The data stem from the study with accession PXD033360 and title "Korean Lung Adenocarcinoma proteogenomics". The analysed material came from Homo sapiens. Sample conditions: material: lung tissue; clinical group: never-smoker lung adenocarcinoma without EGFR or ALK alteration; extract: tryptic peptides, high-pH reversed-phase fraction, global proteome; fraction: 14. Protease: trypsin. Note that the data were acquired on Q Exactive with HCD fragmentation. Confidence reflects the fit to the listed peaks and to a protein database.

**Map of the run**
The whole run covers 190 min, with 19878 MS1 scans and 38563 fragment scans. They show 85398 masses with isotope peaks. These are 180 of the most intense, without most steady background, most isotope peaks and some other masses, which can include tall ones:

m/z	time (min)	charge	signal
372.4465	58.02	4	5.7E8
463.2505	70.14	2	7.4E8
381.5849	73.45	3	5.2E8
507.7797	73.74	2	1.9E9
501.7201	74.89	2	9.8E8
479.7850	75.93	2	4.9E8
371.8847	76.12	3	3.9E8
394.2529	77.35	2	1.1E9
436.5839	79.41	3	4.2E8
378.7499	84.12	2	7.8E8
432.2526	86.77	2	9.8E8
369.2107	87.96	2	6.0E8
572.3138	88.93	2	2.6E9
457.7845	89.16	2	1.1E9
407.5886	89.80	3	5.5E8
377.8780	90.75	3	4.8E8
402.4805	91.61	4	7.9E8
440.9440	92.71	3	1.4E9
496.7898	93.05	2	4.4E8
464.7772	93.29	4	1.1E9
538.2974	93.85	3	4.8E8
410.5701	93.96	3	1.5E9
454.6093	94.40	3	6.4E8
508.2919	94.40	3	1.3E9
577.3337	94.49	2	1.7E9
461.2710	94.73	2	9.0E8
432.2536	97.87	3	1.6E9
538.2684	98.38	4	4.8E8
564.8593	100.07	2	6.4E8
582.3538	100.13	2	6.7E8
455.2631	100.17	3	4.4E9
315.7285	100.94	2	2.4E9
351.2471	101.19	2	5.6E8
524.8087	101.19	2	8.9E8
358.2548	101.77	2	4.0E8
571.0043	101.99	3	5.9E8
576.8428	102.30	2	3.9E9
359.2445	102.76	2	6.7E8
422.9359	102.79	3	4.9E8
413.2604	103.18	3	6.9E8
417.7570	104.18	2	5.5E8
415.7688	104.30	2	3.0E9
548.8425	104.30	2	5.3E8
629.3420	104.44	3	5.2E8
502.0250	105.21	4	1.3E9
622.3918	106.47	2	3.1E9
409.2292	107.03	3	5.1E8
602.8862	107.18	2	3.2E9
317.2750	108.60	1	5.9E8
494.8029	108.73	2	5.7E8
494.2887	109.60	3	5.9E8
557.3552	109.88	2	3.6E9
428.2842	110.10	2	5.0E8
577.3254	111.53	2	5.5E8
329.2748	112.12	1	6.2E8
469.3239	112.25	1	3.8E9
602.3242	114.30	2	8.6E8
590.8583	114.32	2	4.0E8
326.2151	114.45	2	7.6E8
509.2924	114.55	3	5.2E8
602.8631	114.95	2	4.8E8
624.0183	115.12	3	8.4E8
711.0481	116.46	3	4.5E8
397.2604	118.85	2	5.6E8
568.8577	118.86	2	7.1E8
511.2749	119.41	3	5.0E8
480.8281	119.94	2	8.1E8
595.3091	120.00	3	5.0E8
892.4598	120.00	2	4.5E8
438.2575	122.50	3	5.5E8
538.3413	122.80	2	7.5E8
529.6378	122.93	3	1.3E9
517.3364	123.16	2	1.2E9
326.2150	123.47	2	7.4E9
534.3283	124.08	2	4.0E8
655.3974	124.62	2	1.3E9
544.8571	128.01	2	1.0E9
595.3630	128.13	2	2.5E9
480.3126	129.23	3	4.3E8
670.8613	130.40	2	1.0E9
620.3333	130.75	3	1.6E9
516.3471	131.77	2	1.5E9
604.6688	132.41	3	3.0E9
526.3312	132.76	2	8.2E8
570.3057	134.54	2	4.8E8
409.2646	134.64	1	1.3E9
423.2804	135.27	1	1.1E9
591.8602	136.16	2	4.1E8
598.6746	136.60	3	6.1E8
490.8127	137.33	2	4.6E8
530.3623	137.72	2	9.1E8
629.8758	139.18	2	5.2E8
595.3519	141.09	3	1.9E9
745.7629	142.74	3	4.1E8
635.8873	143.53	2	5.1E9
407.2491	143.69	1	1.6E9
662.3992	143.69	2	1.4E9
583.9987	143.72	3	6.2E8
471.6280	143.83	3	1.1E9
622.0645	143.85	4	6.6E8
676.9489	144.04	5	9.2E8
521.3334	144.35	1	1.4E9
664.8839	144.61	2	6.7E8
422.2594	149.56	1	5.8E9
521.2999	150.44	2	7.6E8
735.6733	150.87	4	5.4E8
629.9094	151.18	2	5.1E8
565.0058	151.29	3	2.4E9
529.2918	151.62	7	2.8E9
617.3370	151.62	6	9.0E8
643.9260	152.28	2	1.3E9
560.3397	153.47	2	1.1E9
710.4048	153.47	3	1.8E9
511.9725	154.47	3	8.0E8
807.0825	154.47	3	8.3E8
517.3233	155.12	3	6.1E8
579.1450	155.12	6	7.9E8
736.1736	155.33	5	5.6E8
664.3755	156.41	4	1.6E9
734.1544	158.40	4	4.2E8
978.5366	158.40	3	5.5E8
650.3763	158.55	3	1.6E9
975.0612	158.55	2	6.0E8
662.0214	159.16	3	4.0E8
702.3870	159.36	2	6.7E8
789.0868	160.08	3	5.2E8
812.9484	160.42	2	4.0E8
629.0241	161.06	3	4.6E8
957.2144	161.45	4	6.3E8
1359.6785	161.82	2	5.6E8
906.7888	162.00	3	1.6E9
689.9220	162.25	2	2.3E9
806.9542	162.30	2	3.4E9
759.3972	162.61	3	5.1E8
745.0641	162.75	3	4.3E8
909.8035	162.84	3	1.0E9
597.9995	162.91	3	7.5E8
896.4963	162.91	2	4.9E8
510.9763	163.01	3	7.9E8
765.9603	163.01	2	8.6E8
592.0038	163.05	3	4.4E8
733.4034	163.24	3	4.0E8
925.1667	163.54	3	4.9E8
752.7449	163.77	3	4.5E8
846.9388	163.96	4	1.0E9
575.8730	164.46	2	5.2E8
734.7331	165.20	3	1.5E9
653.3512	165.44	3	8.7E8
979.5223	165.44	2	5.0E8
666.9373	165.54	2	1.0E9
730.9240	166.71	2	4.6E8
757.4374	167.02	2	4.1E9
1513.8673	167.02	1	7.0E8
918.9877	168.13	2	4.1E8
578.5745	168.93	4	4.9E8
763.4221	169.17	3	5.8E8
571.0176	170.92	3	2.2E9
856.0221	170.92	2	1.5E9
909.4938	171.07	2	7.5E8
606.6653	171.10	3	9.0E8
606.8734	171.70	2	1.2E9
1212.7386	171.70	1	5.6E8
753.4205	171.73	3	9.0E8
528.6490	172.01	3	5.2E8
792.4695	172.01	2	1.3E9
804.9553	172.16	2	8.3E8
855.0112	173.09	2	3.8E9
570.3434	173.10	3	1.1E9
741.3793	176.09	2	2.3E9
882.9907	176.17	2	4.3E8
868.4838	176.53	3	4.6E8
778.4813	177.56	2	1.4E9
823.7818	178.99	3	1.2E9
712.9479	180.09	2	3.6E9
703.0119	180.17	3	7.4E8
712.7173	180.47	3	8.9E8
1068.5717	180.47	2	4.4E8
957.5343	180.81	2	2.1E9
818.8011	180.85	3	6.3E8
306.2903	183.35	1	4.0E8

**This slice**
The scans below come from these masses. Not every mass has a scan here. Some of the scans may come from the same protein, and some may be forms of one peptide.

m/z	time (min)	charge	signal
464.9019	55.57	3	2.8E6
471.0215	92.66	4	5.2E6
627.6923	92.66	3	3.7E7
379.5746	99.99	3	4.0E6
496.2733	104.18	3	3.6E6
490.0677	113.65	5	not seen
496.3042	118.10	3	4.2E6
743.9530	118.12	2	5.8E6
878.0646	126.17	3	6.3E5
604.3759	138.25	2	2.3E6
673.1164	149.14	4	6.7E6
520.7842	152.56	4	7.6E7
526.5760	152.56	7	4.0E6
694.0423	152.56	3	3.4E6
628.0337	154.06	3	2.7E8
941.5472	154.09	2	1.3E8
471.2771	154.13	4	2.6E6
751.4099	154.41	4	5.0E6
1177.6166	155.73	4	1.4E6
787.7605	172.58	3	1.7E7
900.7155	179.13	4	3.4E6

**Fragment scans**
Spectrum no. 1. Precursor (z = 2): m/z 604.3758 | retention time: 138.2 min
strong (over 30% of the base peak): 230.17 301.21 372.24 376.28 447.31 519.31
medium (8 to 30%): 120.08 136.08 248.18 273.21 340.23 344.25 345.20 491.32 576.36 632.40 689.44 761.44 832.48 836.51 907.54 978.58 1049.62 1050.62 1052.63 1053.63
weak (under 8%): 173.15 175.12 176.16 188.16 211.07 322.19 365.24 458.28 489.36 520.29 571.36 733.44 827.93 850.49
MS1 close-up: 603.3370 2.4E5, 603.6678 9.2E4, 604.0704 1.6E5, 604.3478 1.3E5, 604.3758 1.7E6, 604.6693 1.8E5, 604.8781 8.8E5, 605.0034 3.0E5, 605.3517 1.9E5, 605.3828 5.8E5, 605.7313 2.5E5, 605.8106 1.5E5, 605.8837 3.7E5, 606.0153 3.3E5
Putative peptide: [TMT6plex]-AAFLEAK[TMT6plex]
Match confidence: 99%
Source protein: Chromobox protein homolog 8 (CBX8, Q9HC52)
Ions assigned: tag ion at 230.17, y1 at 376.28, b1 at 301.21, b3 at 519.31, b2 at 372.24, y2 at 447.31, b5 at 761.44, b4 at 632.40, a1 at 273.21, y3 at 576.36, y4 at 689.44, y6 at 907.54, y5 at 836.51, a3 at 491.32, b6 at 832.48, immonium F at 120.08, a2 at 344.25, a5 at 733.44

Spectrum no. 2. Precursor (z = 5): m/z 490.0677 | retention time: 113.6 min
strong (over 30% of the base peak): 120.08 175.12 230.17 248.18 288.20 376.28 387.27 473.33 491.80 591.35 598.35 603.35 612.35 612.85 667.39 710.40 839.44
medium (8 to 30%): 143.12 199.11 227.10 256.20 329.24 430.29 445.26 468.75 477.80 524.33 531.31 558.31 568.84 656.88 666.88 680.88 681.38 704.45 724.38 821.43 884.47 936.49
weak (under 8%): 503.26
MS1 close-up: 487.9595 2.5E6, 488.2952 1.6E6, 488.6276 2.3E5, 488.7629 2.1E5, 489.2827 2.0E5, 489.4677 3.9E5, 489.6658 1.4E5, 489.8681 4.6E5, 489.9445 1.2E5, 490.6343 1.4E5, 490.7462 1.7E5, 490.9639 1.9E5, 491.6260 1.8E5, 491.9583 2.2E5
Putative peptide: [TMT6plex]-VTLRGPEPGSHFPEGEHVIR as its M+3 isotope
Match confidence: 99%
Source protein: Sushi repeat-containing protein SRPX2 (SRPX2, O60687)
Ions assigned: tag ion at 230.17, y1 at 175.12, b10++ isotope at 612.85, immonium F at 120.08, y2 at 288.20, b7++ at 491.80, y6 at 710.40, y3 at 387.27, b10-H2O++ at 603.35, b10++ at 612.35, y7 at 839.44, int PE-CO at 199.11, b9++ at 568.84, y8++ at 468.75, b11++ isotope at 681.38, y4 at 524.33, int PE at 227.10, y8 at 936.49, b8-H2O++ at 531.31, y7-H2O at 821.43, b2 at 430.29, b11++ at 680.88, b1 at 329.24

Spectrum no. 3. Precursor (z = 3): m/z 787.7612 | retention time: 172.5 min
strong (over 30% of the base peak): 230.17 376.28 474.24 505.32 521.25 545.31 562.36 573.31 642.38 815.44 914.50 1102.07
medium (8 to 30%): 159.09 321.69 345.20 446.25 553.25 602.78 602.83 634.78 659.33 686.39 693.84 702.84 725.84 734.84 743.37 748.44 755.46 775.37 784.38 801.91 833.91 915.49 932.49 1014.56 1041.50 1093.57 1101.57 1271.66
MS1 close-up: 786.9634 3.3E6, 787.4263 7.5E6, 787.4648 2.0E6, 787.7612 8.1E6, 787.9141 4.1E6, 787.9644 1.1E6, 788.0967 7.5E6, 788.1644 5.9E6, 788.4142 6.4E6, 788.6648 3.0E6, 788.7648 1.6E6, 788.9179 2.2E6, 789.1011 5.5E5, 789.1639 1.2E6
Putative peptide: [TMT6plex]-DEVLEVLEDGRQWWK[TMT6plex] as its M+1 isotope
Match confidence: 99%
Source protein: Epidermal growth factor receptor kinase substrate 8-like protein 2 (EPS8L2, Q9H6S3)
Ions assigned: y6++ at 545.31, y1 at 376.28, b5 at 815.44, tag ion at 230.17, b2 at 474.24, y2 at 562.36, b3 at 573.31, b6 at 914.50, b1 at 345.20, b4 at 686.39, b9 at 1271.66, y3 at 748.44, a2 at 446.25, y7++ at 602.83, immonium W at 159.09

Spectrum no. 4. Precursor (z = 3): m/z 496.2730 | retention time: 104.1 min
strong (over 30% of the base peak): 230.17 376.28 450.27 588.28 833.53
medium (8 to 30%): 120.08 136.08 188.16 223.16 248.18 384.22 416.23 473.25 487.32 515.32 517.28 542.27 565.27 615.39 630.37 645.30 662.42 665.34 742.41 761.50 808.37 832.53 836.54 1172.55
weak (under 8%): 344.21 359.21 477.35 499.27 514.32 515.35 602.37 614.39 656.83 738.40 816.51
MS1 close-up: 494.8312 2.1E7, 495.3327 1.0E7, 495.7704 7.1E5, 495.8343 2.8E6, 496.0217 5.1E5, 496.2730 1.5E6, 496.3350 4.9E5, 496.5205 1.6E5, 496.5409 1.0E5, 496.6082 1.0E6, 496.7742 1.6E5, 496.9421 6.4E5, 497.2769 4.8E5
Putative peptide: [TMT6plex]-ENDGYFRK[TMT6plex]
Match confidence: 95%
Source protein: Rhophilin-2 (RHPN2, Q8IUC4)
Ions assigned: tag ion at 230.17, y1 at 376.28, y5++ at 450.27, b3 at 588.28, b4 at 645.30, immonium Y at 136.08, y3-NH3 at 662.42, immonium F at 120.08, b2 at 473.25, b5 at 808.37, b1 at 359.21, y2-NH3 at 515.35, y6-NH3++ at 499.27

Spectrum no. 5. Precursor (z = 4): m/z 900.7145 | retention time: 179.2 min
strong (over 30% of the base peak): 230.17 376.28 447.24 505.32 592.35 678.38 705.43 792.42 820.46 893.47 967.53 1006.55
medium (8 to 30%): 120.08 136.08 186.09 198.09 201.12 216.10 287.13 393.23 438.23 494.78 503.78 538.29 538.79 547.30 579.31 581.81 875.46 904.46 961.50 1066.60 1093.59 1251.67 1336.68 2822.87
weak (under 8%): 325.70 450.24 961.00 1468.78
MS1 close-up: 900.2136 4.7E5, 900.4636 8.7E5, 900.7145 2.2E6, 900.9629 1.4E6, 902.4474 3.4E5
Putative peptide: [TMT6plex]-YWVNTLSSSSLLTNADYTTGQVFDLSEK[TMT6plex] as its M+2 isotope
Match confidence: 90%
Alternative assignments: [TMT6plex]-YWVNTLSSSSLLTN[Deamidated]ADYTTGQVFDLSEK[TMT6plex] as its M+1 isotope (prob. 10%)
Deamidation and a 13C precursor both add about 1 Da.
Source protein: COP9 signalosome complex subunit 5 (COPS5, Q92905)
Ions assigned under the best match: y3 at 592.35, y1 at 376.28, y6 at 967.53, b5 at 893.47, y4 at 705.43, b3 at 678.38, y2 at 505.32, tag ion at 230.17, b4 at 792.42, y5 at 820.46, b6 at 1006.55, b2 at 579.31, y7 at 1066.60, b10-H2O at 1336.68, int NA at 186.09, b5-H2O at 875.46, b7 at 1093.59, immonium Y at 136.08, b1 at 393.23, immonium F at 120.08, int TNA at 287.13, y9 at 1251.67, int LS at 201.12, int NT-H2O at 198.09, int NT at 216.10

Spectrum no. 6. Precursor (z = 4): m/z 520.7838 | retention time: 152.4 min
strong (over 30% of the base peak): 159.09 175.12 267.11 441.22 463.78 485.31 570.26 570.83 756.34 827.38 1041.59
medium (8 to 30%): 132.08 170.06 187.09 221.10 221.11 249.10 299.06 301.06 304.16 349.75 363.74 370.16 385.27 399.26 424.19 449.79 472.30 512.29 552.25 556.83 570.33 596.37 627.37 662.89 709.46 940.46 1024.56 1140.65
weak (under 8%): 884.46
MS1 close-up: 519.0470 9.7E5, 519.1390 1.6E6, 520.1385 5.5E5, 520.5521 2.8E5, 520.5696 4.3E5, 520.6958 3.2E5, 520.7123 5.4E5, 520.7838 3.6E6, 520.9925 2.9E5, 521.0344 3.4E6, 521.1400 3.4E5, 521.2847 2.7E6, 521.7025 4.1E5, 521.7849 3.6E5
Putative peptide: [TMT6plex]-RINLAEDVLAWEHER
Match confidence: 99%
Source protein: BOS complex subunit NCLN (NCLN, Q969V3)
Ions assigned: immonium W at 159.09, b8++ at 570.83, b7 at 1041.59, y3 at 441.22, y4 at 570.26, y6 at 827.38, y5 at 756.34, y1 at 175.12, b6++ at 463.78, int EH at 267.11, b5++ at 399.26, int EH-H2O at 249.10, b9++ at 627.37, y5-NH3++ at 370.16, b3-NH3 at 596.37, y2 at 304.16, y3-NH3 at 424.19, b8 at 1140.65, y4-H2O at 552.25, b4-NH3 at 709.46, y3++ at 221.11, y7 at 940.46, b7-H2O++ at 512.29, b4++ at 363.74, b10++ at 662.89, b7-NH3 at 1024.56

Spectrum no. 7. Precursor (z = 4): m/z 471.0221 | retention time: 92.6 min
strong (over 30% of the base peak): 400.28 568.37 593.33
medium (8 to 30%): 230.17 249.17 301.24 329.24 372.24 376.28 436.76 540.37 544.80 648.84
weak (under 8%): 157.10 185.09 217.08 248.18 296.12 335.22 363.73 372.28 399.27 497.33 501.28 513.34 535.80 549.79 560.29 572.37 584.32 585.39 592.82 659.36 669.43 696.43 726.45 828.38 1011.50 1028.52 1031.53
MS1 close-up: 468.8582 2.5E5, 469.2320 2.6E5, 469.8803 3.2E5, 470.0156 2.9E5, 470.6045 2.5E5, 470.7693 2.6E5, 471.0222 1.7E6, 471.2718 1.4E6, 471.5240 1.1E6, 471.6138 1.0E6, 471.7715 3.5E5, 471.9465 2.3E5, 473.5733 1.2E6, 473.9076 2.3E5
Putative peptide: [TMT6plex]-VAPAQPSEEGPGRK[TMT6plex]
Match confidence: 99%
Source protein: Eukaryotic translation initiation factor 4B (EIF4B, P23588)
Ions assigned: b2 at 400.28, y9++ at 593.33, b4 at 568.37, tag ion at 230.17, b1 at 329.24, y5++ at 372.24, y8++ at 544.80, y1 at 376.28, a4 at 540.37, a1 at 301.24, y6++ at 436.76, y10-NH3++ at 648.84, y7++ at 501.28, b3 at 497.33, y5-NH3 at 726.45, y9-H2O++ at 584.32, b5 at 696.43, y4-NH3 at 669.43, a2 at 372.28, y5-NH3++ at 363.73, y4-NH3++ at 335.22, int PS-CO at 157.10, y3-NH3 at 572.37, y8-H2O++ at 535.80, int PS at 185.09, int SE at 217.08

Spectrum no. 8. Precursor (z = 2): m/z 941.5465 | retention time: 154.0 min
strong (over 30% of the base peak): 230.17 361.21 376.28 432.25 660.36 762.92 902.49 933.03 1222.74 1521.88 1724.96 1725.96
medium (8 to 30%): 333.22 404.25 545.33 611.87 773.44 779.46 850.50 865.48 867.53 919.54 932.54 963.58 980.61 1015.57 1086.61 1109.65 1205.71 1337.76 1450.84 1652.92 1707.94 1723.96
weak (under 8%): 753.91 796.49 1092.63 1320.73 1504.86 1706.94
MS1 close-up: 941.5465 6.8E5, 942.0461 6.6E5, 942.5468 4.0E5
Putative peptide: [TMT6plex]-MALDIEIATYRK[TMT6plex]
Match confidence: 99%
Source protein: Vimentin (VIM, P08670) (or a close relative)
Ions assigned: b4 at 660.36, tag ion at 230.17, y8 at 1222.74, b1 at 361.21, b2 at 432.25, precursor-NH3++ at 933.03, y1 at 376.28, b6 at 902.49, y11 at 1521.88, a1 at 333.22, y9 at 1337.76, y6 at 980.61, y8++ at 611.87, b3 at 545.33, y7 at 1109.65, y10 at 1450.84, b5 at 773.44, y5 at 867.53, y8-NH3 at 1205.71, a2 at 404.25, b7 at 1015.57, y5-NH3 at 850.50, b8 at 1086.61, precursor-H2O++ at 932.54, y4-NH3 at 779.46, y6-NH3 at 963.58, y9-NH3 at 1320.73, y7-NH3 at 1092.63, y4 at 796.49, b11++ at 753.91, y11-NH3 at 1504.86

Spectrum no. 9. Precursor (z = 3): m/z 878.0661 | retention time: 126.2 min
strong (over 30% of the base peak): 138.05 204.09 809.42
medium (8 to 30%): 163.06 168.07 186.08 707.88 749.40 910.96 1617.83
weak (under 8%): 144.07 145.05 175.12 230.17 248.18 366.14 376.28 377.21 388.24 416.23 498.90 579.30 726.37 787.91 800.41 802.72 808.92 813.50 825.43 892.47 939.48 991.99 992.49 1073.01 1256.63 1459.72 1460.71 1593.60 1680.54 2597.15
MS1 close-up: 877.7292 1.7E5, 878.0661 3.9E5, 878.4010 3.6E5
Putative peptide: [TMT6plex]-GEYFVN[Glycan:HexNAc2Hex5]VTTR as its M+1 isotope
Match confidence: 90%
Source protein: Integrin alpha-2 (ITGA2, P17301)
Ions assigned: Y1++ at 809.42, oxonium HexNAc fragment at 138.05, oxonium HexNAc at 204.09, Y2++ at 910.96, oxonium HexNAc-2H2O at 168.07, Y1 at 1617.83, oxonium HexNAc-H2O at 186.08, Y0++ at 707.88, b4 at 726.37, tag ion at 230.17, Y3++ isotope at 992.49, b2 at 416.23, y1 at 175.12, Y3++ at 991.99, Y4++ at 1073.01, b5 at 825.43, oxonium HexHexNAc at 366.14, b3 at 579.30, oxonium HexNAc fragment at 144.07, b6 at 939.48, y3 at 377.21, a2 at 388.24

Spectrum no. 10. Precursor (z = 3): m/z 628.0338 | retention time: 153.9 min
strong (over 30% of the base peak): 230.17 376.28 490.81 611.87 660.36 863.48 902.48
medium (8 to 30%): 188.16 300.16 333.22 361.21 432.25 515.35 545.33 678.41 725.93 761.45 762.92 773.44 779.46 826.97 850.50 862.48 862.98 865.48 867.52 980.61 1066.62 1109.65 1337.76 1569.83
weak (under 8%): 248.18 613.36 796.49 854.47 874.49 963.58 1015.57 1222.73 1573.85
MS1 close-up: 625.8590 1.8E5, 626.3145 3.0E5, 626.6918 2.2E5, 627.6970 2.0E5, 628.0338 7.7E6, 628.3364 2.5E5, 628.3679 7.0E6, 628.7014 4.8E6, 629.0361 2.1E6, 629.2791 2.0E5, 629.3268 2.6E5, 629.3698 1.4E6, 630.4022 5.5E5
Same neutral mass as scan 8, in a different charge state and at about the same time. Recurring here: that scan's y1, y4, y5, y6, y7, y8, y8++ and y9.
Putative peptide: [TMT6plex]-MALDIEIATYRK[TMT6plex]
Match confidence: 99%
Source protein: Vimentin (VIM, P08670) (or a close relative)
Ions assigned: tag ion at 230.17, b4 at 660.36, b6 at 902.48, y8++ at 611.87, y1 at 376.28, y6++ at 490.81, b1 at 361.21, b5 at 773.44, b2 at 432.25, y11++ at 761.45, y5-NH3 at 850.50, a1 at 333.22, y4-NH3 at 779.46, b3 at 545.33, y3-NH3 at 678.41, y7 at 1109.65, y5 at 867.52, y2-NH3 at 515.35, y6 at 980.61, int ALD at 300.16, y9 at 1337.76, y10++ at 725.93, y6-NH3 at 963.58, y8 at 1222.73, b7 at 1015.57, y4 at 796.49, a6 at 874.49

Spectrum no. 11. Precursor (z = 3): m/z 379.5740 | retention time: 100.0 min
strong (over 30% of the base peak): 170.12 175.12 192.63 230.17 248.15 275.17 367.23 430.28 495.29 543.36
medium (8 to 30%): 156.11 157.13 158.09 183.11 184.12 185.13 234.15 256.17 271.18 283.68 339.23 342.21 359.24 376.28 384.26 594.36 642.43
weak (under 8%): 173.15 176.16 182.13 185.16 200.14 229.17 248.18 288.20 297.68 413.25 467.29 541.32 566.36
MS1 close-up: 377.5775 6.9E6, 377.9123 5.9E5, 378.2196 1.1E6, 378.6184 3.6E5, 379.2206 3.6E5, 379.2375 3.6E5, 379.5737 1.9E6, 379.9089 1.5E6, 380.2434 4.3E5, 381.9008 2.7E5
Putative peptide: [TMT6plex]-HQVLAALR
Match confidence: 99%
Source protein: Regulator of MON1-CCZ1 complex (RMC1, Q96DM3)
Ions assigned: b1 at 367.23, y4 at 430.28, b2 at 495.29, y5 at 543.36, tag ion at 230.17, y1 at 175.12, b2++ at 248.15, y2-NH3 at 271.18, a1 at 339.23, y3 at 359.24, b1++ at 184.12, int LAA at 256.17, int LA at 185.13, y1-NH3 at 158.09, int LA-CO at 157.13, y3-NH3 at 342.21, b3 at 594.36, y6 at 642.43, a2 at 467.29, y2 at 288.20, y4-NH3 at 413.25, b3++ at 297.68, a3 at 566.36

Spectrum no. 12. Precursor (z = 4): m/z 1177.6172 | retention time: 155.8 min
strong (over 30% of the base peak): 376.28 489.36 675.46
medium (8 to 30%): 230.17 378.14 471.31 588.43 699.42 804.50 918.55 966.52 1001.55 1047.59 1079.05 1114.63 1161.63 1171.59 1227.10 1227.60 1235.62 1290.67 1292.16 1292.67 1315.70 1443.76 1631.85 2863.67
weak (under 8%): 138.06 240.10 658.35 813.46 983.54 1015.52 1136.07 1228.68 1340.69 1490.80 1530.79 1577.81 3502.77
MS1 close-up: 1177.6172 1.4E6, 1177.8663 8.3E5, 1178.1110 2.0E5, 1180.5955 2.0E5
Putative peptide: [TMT6plex]-LQVENSTLNSQSTSLM[Oxidation]NQNAQLLIQQSSLENENESVIK[TMT6plex] as its M+1 isotope
Match confidence: 75%
Source protein: Girdin (CCDC88A, Q3V6T2), if the peptide is right
Ions assigned: y1 at 376.28, y2 at 489.36, y4 at 675.46, y8 at 1161.63, y9 at 1290.67, b7 at 1001.55, b8 at 1114.63, tag ion at 230.17, y6 at 918.55, y3 at 588.43, b11 at 1443.76, b4 at 699.42, y5 at 804.50, b2 at 471.31, b10 at 1315.70, b13 at 1631.85, y7 at 1047.59, y11 at 1490.80, y12 at 1577.81, b9 at 1228.68, b5 at 813.46, b7-H2O at 983.54, b12 at 1530.79

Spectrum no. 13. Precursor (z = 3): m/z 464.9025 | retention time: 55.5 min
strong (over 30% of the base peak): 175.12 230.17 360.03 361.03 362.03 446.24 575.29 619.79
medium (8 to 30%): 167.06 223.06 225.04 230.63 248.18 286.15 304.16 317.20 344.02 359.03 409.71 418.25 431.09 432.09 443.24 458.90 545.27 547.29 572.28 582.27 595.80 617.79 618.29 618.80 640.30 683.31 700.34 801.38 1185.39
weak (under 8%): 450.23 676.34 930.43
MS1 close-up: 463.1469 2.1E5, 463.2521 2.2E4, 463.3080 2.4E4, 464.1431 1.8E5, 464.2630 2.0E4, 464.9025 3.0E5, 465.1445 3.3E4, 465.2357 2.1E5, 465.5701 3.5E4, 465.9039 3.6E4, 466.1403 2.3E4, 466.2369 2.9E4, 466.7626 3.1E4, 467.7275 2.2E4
Putative peptide: [TMT6plex]-SEETQERER
Match confidence: 99%
Source protein: Eukaryotic translation initiation factor 4B (EIF4B, P23588)
Ions assigned: b2 at 446.24, b3 at 575.29, y1 at 175.12, tag ion at 230.17, b1 at 317.20, a3 at 547.29, y6-NH3 at 801.38, y6++ at 409.71, y3-NH3 at 443.24, b7++ at 545.27, y5-NH3 at 700.34, y4-NH3 at 572.28, y2 at 304.16, y2-H2O at 286.15, y3++ at 230.63, precursor-H2O+++ at 458.90, a2 at 418.25, b4 at 676.34, y7-NH3 at 930.43

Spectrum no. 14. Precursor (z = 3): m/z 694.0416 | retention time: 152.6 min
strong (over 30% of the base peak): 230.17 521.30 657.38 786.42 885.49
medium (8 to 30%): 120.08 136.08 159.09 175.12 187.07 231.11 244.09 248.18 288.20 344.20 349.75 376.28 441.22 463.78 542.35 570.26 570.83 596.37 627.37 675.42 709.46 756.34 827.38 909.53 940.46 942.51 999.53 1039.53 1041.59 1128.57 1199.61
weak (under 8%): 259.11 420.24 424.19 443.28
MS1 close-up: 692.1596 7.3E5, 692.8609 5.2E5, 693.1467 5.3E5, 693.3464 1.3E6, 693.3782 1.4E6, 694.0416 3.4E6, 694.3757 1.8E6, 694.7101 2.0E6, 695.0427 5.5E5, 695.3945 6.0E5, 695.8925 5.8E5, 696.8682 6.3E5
The same neutral mass as scan 6, in a different charge state and at about the same time. Shared peaks include that scan's b8++, b9++, y1, y3, y4, y5, y6 and y7.
Putative peptide: [TMT6plex]-RINLAEDVLAWEHER
Match confidence: 99%
Source protein: BOS complex subunit NCLN (NCLN, Q969V3)
Ions assigned: b7++ at 521.30, tag ion at 230.17, y6 at 827.38, b7 at 1041.59, y1 at 175.12, y3 at 441.22, b8++ at 570.83, y7 at 940.46, y5 at 756.34, immonium W at 159.09, b3-NH3 at 596.37, b6++ at 463.78, b9++ at 627.37, y4 at 570.26, y8 at 1039.53, b4-NH3 at 709.46, b6-NH3 at 909.53, y3-NH3 at 424.19

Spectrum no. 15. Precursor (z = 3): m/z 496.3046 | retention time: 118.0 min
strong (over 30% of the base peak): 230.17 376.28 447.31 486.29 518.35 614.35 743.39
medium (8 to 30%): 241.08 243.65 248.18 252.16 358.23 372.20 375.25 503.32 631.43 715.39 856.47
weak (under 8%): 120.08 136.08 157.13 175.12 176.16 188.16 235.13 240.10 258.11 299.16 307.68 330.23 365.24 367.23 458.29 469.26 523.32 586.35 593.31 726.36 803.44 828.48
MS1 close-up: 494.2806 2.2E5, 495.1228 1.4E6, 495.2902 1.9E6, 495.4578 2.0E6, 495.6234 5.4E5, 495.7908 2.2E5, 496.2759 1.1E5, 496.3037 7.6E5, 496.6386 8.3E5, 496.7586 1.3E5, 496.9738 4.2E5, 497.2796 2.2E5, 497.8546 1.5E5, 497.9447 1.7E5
Putative peptide: [TMT6plex]-QQQEILAAK[TMT6plex]
Match confidence: 99%
Source protein: COP9 signalosome complex subunit 5 (COPS5, Q92905)
Ions assigned: b4 at 743.39, y3 at 518.35, y2 at 447.31, tag ion at 230.17, y1 at 376.28, b2 at 486.29, b3 at 614.35, y4 at 631.43, b1 at 358.23, b5 at 856.47, a4 at 715.39, a3 at 586.35, a5 at 828.48, b4-NH3 at 726.36, a2 at 458.29, a1 at 330.23, int QE at 258.11, int QE-H2O at 240.10, b2-NH3 at 469.26

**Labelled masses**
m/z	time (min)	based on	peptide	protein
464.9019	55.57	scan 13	[TMT6plex]-SEETQERER	EIF4B
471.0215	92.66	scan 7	[TMT6plex]-VAPAQPSEEGPGRK[TMT6plex]	EIF4B
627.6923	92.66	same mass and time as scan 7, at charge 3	[TMT6plex]-VAPAQPSEEGPGRK[TMT6plex]	EIF4B
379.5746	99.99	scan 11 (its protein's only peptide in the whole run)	[TMT6plex]-HQVLAALR	RMC1 (rests on one peptide)
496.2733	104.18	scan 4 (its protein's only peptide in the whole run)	[TMT6plex]-ENDGYFRK[TMT6plex]	RHPN2 (rests on one peptide)
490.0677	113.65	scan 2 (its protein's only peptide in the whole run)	[TMT6plex]-VTLRGPEPGSHFPEGEHVIR as its M+3 isotope	SRPX2 (rests on one peptide)
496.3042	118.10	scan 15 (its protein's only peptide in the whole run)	[TMT6plex]-QQQEILAAK[TMT6plex]	COPS5 (rests on one peptide)
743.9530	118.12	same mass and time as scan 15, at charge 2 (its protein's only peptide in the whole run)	[TMT6plex]-QQQEILAAK[TMT6plex]	COPS5 (rests on one peptide)
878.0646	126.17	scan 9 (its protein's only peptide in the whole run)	[TMT6plex]-GEYFVN[Glycan:HexNAc2Hex5]VTTR as its M+1 isotope	ITGA2 (rests on one peptide)
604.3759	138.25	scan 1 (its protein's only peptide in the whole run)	[TMT6plex]-AAFLEAK[TMT6plex]	CBX8 (rests on one peptide)
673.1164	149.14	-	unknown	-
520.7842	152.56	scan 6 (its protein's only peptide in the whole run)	[TMT6plex]-RINLAEDVLAWEHER	NCLN (rests on one peptide)
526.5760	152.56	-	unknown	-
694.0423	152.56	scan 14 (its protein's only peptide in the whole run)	[TMT6plex]-RINLAEDVLAWEHER	NCLN (rests on one peptide)
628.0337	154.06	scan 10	[TMT6plex]-MALDIEIATYRK[TMT6plex]	VIM (or a close relative)
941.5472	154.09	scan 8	[TMT6plex]-MALDIEIATYRK[TMT6plex]	VIM (or a close relative)
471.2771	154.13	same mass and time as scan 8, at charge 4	[TMT6plex]-MALDIEIATYRK[TMT6plex]	VIM (or a close relative)
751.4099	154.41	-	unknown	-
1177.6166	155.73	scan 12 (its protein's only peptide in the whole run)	[TMT6plex]-LQVENSTLNSQSTSLM[Oxidation]NQNAQLLIQQSSLENENESVIK[TMT6plex] as its M+1 isotope (uncertain)	CCDC88A, if the peptide is right (rests on one peptide)
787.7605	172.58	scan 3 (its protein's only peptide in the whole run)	[TMT6plex]-DEVLEVLEDGRQWWK[TMT6plex] as its M+1 isotope	EPS8L2 (rests on one peptide)
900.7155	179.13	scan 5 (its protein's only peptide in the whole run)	[TMT6plex]-YWVNTLSSSSLLTNADYTTGQVFDLSEK[TMT6plex] as its M+2 isotope	COPS5 (rests on one peptide)

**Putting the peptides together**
- Scans 5 and 15: 2 peptides of COP9 signalosome complex subunit 5 (COPS5, Q92905). These scans cover residues 35-43 and 245-272 of its 334 residues.
- Scans 7 and 13: 2 peptides of Eukaryotic translation initiation factor 4B (EIF4B, P23588). These scans cover residues 409-417 and 512-525 of its 611 residues.